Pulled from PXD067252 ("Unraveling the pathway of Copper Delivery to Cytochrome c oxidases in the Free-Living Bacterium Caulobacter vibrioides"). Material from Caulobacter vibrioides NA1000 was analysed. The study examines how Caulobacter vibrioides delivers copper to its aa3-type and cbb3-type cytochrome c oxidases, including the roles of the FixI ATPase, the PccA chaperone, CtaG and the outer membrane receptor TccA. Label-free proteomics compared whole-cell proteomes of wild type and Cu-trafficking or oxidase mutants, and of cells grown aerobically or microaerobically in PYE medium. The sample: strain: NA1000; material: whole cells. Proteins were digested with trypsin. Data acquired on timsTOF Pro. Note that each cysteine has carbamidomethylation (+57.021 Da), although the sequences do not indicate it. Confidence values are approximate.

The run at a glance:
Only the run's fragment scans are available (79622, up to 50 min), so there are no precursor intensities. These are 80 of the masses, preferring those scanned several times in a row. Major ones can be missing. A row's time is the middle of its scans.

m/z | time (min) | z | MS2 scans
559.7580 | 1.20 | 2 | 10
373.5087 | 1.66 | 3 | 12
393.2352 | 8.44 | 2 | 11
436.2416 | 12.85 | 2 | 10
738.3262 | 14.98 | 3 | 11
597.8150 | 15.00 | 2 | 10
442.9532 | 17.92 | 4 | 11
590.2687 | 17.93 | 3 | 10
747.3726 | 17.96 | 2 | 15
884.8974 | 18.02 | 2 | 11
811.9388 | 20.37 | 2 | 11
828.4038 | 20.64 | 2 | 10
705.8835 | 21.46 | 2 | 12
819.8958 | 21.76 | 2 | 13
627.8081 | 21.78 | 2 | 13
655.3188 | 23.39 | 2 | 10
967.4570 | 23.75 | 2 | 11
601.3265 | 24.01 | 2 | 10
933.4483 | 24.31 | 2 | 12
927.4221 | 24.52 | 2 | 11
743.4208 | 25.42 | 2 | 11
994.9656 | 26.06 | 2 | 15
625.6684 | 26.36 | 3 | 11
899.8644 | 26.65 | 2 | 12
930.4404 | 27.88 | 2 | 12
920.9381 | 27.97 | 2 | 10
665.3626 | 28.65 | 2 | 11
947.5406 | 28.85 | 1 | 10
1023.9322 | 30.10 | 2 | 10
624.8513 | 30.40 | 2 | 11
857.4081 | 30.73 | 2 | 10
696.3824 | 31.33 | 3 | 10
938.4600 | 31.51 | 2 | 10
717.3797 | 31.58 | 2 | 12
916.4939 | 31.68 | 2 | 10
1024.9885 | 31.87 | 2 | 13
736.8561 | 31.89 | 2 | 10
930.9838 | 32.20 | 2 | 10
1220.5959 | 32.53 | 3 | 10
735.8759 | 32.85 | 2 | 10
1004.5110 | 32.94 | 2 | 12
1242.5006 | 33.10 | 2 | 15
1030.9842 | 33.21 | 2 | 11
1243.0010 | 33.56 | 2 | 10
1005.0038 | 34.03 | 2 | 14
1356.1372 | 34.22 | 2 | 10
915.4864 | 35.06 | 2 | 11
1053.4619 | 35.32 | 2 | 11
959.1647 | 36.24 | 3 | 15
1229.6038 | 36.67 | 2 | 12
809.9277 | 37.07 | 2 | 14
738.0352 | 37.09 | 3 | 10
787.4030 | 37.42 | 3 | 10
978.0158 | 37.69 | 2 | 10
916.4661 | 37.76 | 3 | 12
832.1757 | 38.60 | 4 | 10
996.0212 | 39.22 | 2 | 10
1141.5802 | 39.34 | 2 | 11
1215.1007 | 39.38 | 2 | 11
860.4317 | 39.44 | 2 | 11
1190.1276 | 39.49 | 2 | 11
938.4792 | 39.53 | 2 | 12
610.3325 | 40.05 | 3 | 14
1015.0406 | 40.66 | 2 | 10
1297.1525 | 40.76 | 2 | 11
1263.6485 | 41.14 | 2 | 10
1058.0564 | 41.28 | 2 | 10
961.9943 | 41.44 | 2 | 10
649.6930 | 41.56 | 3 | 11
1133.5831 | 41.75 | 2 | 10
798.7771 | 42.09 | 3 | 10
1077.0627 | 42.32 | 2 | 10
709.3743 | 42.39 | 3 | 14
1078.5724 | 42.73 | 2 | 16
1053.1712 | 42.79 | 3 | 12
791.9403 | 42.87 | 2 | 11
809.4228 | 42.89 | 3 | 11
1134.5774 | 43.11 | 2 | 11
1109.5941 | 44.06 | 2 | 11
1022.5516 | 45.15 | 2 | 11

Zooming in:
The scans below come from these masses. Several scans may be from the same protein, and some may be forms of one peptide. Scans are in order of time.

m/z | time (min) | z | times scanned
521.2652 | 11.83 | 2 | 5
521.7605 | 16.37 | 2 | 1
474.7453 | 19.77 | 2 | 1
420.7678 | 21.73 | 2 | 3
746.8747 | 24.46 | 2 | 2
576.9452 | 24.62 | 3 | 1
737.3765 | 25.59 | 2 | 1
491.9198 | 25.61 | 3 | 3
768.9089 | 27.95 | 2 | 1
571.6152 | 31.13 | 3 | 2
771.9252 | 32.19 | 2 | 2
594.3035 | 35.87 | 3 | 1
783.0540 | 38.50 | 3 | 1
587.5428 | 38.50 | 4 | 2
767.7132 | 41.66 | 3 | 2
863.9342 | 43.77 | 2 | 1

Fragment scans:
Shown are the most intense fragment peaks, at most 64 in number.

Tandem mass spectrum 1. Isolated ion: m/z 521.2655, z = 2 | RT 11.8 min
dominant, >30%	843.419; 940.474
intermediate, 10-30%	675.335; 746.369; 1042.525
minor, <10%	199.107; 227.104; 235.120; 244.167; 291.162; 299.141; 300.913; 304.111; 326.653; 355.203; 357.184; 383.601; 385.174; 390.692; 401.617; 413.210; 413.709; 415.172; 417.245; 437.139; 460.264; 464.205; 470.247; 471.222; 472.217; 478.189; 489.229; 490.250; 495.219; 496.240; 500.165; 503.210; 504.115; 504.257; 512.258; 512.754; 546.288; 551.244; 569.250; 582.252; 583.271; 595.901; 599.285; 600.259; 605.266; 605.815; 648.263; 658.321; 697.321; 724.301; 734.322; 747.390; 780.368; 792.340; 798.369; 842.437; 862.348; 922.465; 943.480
Potential peptides:
1. TPPAESSQPK: confident, 99%
From: Cell division protein FtsN (ftsN, B8GX61)
Peak labels:
ion	m/z
y2	244.17
y5	546.29
y6	675.34
y7	746.37
y8	843.42
y9	940.47
b2	199.11
b5	496.24
b6	583.27
b8	798.37
y3-NH3	355.20
y8-H2O^2	413.21
y9-H2O	922.47
parent-H2O^2	512.26
parent-NH3^2	512.75
internal PAES	385.17
internal PAESSQ	600.26

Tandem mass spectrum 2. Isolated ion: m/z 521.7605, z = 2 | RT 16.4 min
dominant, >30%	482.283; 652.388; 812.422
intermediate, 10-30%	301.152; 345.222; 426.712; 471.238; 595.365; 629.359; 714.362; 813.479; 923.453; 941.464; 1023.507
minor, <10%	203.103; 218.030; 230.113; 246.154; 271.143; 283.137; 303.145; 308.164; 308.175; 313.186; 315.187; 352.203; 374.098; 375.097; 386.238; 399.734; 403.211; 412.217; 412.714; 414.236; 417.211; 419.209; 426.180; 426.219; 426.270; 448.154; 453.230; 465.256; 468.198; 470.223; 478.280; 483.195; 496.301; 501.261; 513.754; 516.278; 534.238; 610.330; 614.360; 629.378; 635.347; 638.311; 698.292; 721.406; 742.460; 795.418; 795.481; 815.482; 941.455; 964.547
Potential peptides:
1. TECGIHVAR: confident, 99%
From: Adenosine 5'-phosphosulfate reductase (cysH, A0A0H3C7B1)
Peak labels:
ion	m/z
y2	246.15
y3	345.22
y4	482.28
y5	595.37
y6	652.39
y7	812.42
y8	941.46
y8^2	471.24
b4	448.15
b6	698.29
y4-NH3	465.26
y8-H2O	923.45
a2	203.10

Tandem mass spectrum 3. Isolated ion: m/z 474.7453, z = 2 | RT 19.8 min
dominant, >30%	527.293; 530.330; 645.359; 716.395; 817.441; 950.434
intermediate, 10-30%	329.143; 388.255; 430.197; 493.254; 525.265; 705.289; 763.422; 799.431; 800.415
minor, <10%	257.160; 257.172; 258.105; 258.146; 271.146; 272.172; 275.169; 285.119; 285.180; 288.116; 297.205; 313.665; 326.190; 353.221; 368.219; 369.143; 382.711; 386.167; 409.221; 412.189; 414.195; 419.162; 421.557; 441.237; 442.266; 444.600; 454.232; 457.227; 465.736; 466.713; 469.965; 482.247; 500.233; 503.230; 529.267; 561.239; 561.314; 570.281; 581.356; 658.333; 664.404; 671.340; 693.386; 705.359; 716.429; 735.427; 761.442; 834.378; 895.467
Potential peptides:
1. MTADAALQK: confident, 99%
From: Uncharacterized protein (CCNA_02026, A0A0H3CAX9)
Peak labels:
ion	m/z
y2	275.17
y3	388.26
y5	530.33
y6	645.36
y7	716.40
y8	817.44
y8^2	409.22
b4	419.16
b6	561.24
y2-NH3	258.15
y4-NH3	442.27
y5-NH3^2	257.16
y8-H2O	799.43
y8-NH3	800.42
parent-H2O^2	465.74
internal ADAA	329.14

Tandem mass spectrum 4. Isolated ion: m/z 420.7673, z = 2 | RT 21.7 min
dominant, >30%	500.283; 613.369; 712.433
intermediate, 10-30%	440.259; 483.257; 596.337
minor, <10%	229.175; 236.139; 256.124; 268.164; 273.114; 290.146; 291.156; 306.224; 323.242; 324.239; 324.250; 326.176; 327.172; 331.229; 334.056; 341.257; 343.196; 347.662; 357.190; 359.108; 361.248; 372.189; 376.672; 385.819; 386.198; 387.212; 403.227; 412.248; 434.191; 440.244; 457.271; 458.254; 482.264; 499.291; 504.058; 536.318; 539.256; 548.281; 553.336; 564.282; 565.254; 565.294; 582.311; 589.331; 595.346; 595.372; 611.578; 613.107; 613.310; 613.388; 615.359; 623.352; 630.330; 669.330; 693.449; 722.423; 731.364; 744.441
Potential peptides:
1. KVLPLDR: confident, 99%
From: Adenosine 5'-phosphosulfate reductase (cysH, A0A0H3C7B1)
Peak labels:
ion	m/z
y2	290.15
y3	403.23
y4	500.28
y5	613.37
y6	712.43
b3	341.26
y3-NH3	386.20
y4-H2O	482.26
y4-NH3	483.26
y5-H2O	595.35
y5-NH3	596.34
b3-H2O	323.24
parent-NH3^2	412.25

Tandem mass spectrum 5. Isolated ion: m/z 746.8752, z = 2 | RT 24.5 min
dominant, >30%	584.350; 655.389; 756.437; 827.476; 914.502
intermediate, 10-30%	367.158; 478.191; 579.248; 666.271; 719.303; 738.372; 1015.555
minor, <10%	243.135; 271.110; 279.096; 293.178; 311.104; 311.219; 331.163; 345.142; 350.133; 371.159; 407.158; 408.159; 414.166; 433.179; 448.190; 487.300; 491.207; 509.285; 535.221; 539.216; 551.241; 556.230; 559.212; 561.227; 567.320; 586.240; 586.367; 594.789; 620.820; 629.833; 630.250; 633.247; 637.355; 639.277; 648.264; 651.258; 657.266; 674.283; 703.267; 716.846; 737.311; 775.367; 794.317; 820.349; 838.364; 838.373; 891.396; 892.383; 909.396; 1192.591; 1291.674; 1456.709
Potential peptides:
1. AYDQTSATAPGLAAR: confident, 99%
From: Adenosine 5'-phosphosulfate reductase (cysH, A0A0H3C7B1)
Peak labels:
ion	m/z
y5	487.30
y6	584.35
y7	655.39
y8	756.44
y9	827.48
y10	914.50
y11	1015.56
y13^2	629.83
b3	350.13
b4	478.19
b5	579.25
b6	666.27
b7	737.31
b8	838.36
b9	909.40
y6-NH3	567.32
y13-H2O^2	620.82
b5-H2O	561.23
b6-H2O	648.26
b7-H2O	719.30
b8-H2O	820.35
b9-H2O	891.40
b9-NH3	892.38
parent-NH3^2	738.37
internal YD	279.10
internal SATA	331.16
internal DQT	345.14
internal YDQ	407.16

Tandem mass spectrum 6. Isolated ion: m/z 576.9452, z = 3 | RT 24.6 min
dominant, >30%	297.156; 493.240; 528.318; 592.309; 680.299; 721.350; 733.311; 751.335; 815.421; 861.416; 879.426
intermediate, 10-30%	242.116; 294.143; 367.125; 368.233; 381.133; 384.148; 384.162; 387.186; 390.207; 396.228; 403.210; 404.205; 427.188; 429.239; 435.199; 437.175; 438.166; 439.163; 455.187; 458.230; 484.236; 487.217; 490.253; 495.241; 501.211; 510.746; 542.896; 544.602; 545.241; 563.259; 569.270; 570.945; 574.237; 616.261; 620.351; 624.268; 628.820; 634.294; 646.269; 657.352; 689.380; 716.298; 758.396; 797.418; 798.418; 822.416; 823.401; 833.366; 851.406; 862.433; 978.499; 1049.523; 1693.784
Potential peptides:
1. GPNDAPQAVGTEVAQM[+15.9949]K: confident, 99%
From: Cell division protein FtsN (ftsN, B8GX61)
Peak labels:
ion	m/z
y2	294.14
y4	493.24
y5	592.31
y6	721.35
y7	822.42
y8	879.43
y9	978.50
y10	1049.52
b4	384.15
b5	455.19
b7	680.30
b8	751.34
y6-CH4SO	657.35
y8-CH4SO	815.42
y8-H2O	861.42
y12-H2O^2	628.82
b4-NH3	367.13
b5-H2O	437.18
b5-NH3	438.17
b9-NH3	833.37
a5	427.19
parent-H2O^3	570.95
internal APQ	297.16
internal VGTE	387.19

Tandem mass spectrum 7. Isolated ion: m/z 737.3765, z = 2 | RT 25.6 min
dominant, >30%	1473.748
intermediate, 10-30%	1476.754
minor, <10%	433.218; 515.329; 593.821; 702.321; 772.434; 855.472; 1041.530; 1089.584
Potential peptides:
1. FERPGDAGEGLVAR: possible, 60%
From: 4-hydroxy-tetrahydrodipicolinate reductase (dapB, Q9A2L1), if the peptide is right
Peak labels:
ion	m/z
y5	515.33
y8	772.43
y11	1041.53
b3	433.22
b6	702.32
parent	1473.75

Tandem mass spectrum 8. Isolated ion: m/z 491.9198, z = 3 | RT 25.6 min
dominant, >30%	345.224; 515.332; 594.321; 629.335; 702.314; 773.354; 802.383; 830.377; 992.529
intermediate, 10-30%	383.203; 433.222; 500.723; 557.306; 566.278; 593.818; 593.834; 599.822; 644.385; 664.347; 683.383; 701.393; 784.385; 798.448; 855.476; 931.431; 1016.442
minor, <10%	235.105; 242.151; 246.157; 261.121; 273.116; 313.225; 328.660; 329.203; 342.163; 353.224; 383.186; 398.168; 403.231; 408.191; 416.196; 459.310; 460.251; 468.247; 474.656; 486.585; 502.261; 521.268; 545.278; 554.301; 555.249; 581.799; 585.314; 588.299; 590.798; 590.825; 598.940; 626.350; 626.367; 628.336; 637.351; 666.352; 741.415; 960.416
Potential peptides:
1. FERPGDAGEGLVAR: confident, 99%
From: 4-hydroxy-tetrahydrodipicolinate reductase (dapB, Q9A2L1)
Peak labels:
ion	m/z
y2	246.16
y3	345.22
y5	515.33
y6	644.39
y7	701.39
y11^2	521.27
b3	433.22
b6	702.31
b7	773.35
b8	830.38
b10	1016.44
y6-H2O	626.37
y7-H2O	683.38
y12-NH3^2	590.80
b3-NH3	416.20
a8	802.38
internal ERP	383.20
internal PGDAG	398.17

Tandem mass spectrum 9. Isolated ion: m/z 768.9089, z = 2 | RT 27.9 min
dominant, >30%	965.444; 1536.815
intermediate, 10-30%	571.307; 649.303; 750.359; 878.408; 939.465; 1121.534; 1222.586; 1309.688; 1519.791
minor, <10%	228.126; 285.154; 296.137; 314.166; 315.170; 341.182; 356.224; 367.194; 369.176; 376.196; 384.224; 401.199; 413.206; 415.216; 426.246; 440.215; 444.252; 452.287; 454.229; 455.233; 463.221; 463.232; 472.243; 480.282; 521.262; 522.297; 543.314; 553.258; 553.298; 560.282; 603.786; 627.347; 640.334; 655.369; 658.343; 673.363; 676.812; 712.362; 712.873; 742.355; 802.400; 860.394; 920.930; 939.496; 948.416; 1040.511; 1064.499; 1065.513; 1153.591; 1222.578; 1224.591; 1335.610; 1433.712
Potential peptides:
1. INGVLTHELEQQR: confident, 99%
From: TIGR02594 family protein (CCNA_03348, A0A0H3CBC8)
Peak labels:
ion	m/z
y4	560.28
y5	673.36
y6	802.40
y7	939.47
y8	1040.51
y9	1153.59
y11	1309.69
y12^2	712.36
b3	285.15
b4	384.22
b4-NH3	367.19
b5-NH3	480.28
parent	1536.82
Apparently also in the isolation window: ALETGVSQTWSNSR (2+), giving y3 376.20, b4 415.22, b5 472.24, b6 571.31, y5 649.30, b7 658.34, y7 878.41, y8 965.44, y10 1121.53, y11 1222.58

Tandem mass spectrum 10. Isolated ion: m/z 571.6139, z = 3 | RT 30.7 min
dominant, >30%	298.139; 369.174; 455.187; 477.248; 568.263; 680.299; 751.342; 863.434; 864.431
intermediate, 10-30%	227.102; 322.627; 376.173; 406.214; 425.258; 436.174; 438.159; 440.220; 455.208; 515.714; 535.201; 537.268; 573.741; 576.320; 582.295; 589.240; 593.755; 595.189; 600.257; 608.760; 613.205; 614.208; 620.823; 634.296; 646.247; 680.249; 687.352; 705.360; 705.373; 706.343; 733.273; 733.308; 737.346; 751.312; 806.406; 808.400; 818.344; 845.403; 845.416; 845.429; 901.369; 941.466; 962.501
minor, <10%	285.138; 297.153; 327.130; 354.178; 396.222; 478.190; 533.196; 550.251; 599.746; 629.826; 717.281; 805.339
Compared with scan 6, the neutral mass is about 15.99 Da lighter. The peaks in common include scan 6's b5, b7 and b8. Shifted by that mass: scan 6's y4 to 477.25, y5 to 576.32, y6 to 705.36, y7 to 806.41, y8 to 863.43.
Potential peptides:
1. GPNDAPQAVGTEVAQMK: confident, 99%
From: Cell division protein FtsN (ftsN, B8GX61)
Peak labels:
ion	m/z
y3	406.21
y4	477.25
y5	576.32
y6	705.36
y7	806.41
y8	863.43
y9	962.50
y12^2	629.83
b5	455.19
b7	680.30
b8	751.34
y6-H2O	687.35
y8-H2O	845.42
y12-H2O^2	620.82
b5-NH3	438.16
internal APQ	297.15
internal PND	327.13
internal PQAV	396.22

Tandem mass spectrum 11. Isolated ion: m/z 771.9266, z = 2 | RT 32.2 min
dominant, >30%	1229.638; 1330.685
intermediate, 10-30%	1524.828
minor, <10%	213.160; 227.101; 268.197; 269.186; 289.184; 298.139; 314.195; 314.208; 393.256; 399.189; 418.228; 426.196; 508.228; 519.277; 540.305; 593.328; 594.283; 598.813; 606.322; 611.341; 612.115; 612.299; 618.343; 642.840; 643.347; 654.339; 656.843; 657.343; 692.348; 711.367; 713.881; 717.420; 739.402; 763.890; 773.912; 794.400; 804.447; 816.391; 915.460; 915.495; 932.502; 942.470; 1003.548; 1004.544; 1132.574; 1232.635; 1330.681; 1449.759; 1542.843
Potential peptides: no reliable match

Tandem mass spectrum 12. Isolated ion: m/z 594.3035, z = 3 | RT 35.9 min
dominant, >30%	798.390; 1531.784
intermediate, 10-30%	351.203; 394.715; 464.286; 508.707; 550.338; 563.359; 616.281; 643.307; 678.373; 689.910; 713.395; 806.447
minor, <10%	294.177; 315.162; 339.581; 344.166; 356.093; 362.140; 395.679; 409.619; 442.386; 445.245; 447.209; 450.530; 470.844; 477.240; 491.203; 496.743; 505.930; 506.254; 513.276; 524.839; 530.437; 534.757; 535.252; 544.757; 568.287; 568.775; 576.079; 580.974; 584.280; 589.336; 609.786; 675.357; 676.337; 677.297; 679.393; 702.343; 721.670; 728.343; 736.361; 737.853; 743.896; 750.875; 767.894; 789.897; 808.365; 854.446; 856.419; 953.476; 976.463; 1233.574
Potential peptides:
1. GKPPGLYDM[+15.9949]QDVLGFK: confident, 99%
From: 4-hydroxy-tetrahydrodipicolinate reductase (dapB, Q9A2L1)
Peak labels:
ion	m/z
y2	294.18
y3	351.20
y4	464.29
y5	563.36
y6	678.37
y7	806.45
y8	953.48
y8^2	477.24
y9^2	534.76
y10^2	616.28
y14^2	798.39
b6	550.34
b7	713.40
b11^2	609.79
y7-H2O^2	394.72
y8-CH4SO^2	445.25
y14-CH4SO	1531.78
internal PPGLYD	643.31

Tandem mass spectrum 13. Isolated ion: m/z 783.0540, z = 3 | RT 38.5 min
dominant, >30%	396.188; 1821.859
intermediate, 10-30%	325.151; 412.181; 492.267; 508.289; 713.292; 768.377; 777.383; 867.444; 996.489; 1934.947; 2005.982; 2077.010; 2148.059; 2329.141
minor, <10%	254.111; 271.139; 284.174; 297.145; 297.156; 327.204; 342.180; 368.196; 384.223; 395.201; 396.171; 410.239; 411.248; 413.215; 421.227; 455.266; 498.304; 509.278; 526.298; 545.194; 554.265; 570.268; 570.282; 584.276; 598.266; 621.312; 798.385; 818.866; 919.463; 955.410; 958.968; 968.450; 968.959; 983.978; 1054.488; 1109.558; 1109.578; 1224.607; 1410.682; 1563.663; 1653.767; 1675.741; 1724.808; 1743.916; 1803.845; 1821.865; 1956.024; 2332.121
Potential peptides:
1. QAAAALPAQDWDIEVFEAHHK: confident, 99%
From: 4-hydroxy-tetrahydrodipicolinate reductase (dapB, Q9A2L1)
Peak labels:
ion	m/z
y2	284.17
y3	421.23
y4	492.27
y5	621.31
y6	768.38
y7	867.44
y8	996.49
y9	1109.58
y10	1224.61
y11	1410.68
y13	1653.77
y14	1724.81
y15	1821.86
y16	1934.95
y17	2005.98
y18	2077.01
y19	2148.06
b3	271.14
b4	342.18
b5	413.22
b6	526.30
y13-NH3^2	818.87
y15-H2O	1803.85
y16-H2O^2	958.97
b3-NH3	254.11
b4-NH3	325.15
b5-H2O	395.20
b5-NH3	396.19
b6-H2O	508.29
b6-NH3	509.28
b10-H2O	919.46
a6	498.30
parent-NH3^3	777.38
internal PAQ	297.16
internal AAAL	327.20
internal LPAQ	410.24
internal PAQD	412.18
internal PAQDW	598.27
internal PAQDWD	713.29

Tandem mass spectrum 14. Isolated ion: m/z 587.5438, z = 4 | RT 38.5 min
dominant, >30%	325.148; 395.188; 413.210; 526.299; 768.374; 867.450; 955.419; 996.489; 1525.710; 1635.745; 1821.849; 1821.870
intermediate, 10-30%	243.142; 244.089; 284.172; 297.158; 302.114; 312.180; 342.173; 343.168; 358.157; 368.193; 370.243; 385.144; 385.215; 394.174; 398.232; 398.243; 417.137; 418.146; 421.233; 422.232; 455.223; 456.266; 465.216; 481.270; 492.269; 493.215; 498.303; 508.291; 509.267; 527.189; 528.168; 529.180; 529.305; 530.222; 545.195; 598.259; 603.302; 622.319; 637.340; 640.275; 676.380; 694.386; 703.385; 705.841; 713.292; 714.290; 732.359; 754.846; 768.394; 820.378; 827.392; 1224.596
Same neutral mass as scan 13, in a different charge state and at about the same time. Shared peaks include that scan's y2, y3, y4, y6, y7, y8, y10 and y15.
Potential peptides:
1. QAAAALPAQDWDIEVFEAHHK: confident, 99%
From: 4-hydroxy-tetrahydrodipicolinate reductase (dapB, Q9A2L1)
Peak labels:
ion	m/z
y2	284.17
y3	421.23
y4	492.27
y6	768.37
y7	867.45
y8	996.49
y10	1224.60
y11^2	705.84
y12	1525.71
y13^2	827.39
y15	1821.85
b4	342.17
b5	413.21
b6	526.30
b8	694.39
y5-H2O	603.30
y12-NH3^2	754.85
y13-H2O	1635.75
b4-NH3	325.15
b6-H2O	508.29
b6-NH3	509.27
b8-H2O	676.38
a3	243.14
a6	498.30
internal PAQ	297.16
internal DW	302.11
internal DWD	417.14
internal DWDI	530.22
internal QDWD	545.20
internal PAQDW	598.26
internal PAQDWD	713.29

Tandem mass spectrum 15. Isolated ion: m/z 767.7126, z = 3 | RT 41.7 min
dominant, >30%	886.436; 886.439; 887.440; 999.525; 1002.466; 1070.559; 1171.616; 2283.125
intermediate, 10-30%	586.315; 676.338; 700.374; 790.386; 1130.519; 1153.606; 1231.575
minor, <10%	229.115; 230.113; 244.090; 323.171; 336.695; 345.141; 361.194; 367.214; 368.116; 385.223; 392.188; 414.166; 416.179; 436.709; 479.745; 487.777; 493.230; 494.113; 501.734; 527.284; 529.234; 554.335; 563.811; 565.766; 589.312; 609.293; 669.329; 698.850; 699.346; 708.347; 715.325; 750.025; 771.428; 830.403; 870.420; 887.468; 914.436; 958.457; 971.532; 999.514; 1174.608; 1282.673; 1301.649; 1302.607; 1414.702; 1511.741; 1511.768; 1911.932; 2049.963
Potential peptides:
1. DLRPAFADLATQDPNSDLWR: confident, 99%
From: Adenosine 5'-phosphosulfate reductase (cysH, A0A0H3C7B1)
Peak labels:
ion	m/z
y2	361.19
y4	589.31
y5	676.34
y6	790.39
y7	887.44
y8	1002.47
y8^2	501.73
y9	1130.52
y9^2	565.77
y10	1231.58
y11	1302.61
y12^2	708.35
b2	229.12
b3	385.22
b6	700.37
b7	771.43
b8	886.44
b9	999.53
b10	1070.56
b11	1171.62
b11^2	586.32
b13	1414.70
b14	1511.74
b17^2	914.44
y7-NH3	870.42
y8-NH3^2	493.23
b3-H2O	367.21
b11-H2O	1153.61
b13-H2O^2	698.85
b13-NH3^2	699.35
a9	971.53
internal TQ	230.11
internal TQD	345.14
internal ATQD	416.18

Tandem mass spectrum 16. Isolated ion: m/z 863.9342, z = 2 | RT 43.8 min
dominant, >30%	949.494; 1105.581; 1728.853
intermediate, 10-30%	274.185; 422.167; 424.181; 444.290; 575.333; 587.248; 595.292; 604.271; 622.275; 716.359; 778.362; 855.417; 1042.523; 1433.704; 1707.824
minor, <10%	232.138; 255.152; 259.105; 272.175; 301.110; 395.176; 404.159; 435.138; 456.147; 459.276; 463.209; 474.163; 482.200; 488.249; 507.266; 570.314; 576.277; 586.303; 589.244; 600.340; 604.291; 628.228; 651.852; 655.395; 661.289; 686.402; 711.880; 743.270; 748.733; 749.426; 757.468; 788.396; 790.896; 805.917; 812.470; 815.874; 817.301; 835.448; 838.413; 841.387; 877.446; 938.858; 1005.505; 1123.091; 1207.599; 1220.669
Potential peptides:
1. SGNYSLGVNM[+15.9949]LMGLVR: probable, 95%
From: 4-hydroxy-tetrahydrodipicolinate reductase (dapB, Q9A2L1)
Peak labels:
ion	m/z
y2	274.19
y4	444.29
y5	575.33
y7	835.45
y8	949.49
y10	1105.58
b3	259.11
b4	422.17
b6	622.28
b8	778.36
b4-H2O	404.16
b6-H2O	604.27
b7-H2O	661.29
parent-NH3^2	855.42

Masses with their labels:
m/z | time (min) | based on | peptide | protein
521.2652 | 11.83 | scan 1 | TPPAESSQPK | ftsN
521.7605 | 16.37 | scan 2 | TECGIHVAR | cysH
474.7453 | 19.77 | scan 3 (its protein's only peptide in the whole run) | MTADAALQK | Uncharacterized protein (A0A0H3CAX9) (rests on one peptide)
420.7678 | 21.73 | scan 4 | KVLPLDR | cysH
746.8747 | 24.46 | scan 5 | AYDQTSATAPGLAAR | cysH
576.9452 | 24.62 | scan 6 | GPNDAPQAVGTEVAQM[+15.9949]K | ftsN
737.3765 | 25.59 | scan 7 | FERPGDAGEGLVAR (uncertain) | dapB, if the peptide is right
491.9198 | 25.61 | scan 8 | FERPGDAGEGLVAR | dapB
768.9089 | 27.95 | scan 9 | INGVLTHELEQQR | TIGR02594 family protein (A0A0H3CBC8)
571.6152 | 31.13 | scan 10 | GPNDAPQAVGTEVAQMK | ftsN
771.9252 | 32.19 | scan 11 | not assigned | -
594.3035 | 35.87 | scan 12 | GKPPGLYDM[+15.9949]QDVLGFK | dapB
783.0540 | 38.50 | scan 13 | QAAAALPAQDWDIEVFEAHHK | dapB
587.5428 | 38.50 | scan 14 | QAAAALPAQDWDIEVFEAHHK | dapB
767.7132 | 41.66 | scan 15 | DLRPAFADLATQDPNSDLWR | cysH
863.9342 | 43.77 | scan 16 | SGNYSLGVNM[+15.9949]LMGLVR | dapB

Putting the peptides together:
- Scans 1, 6 and 10: 2 peptides of Cell division protein FtsN (ftsN, B8GX61). These scans cover residues 59-85 of its 266 residues.
- Scans 2, 4, 5 and 15: 4 peptides of Adenosine 5'-phosphosulfate reductase (cysH, A0A0H3C7B1). These scans cover residues 2-16, 97-116, 127-133 and 224-232 of its 244 residues.
- Scans 8, 12, 13, 14 and 16: 4 peptides of 4-hydroxy-tetrahydrodipicolinate reductase (dapB, Q9A2L1). These scans cover residues 36-49, 110-146 and 241-256 of its 257 residues. Scan 7 may belong here too.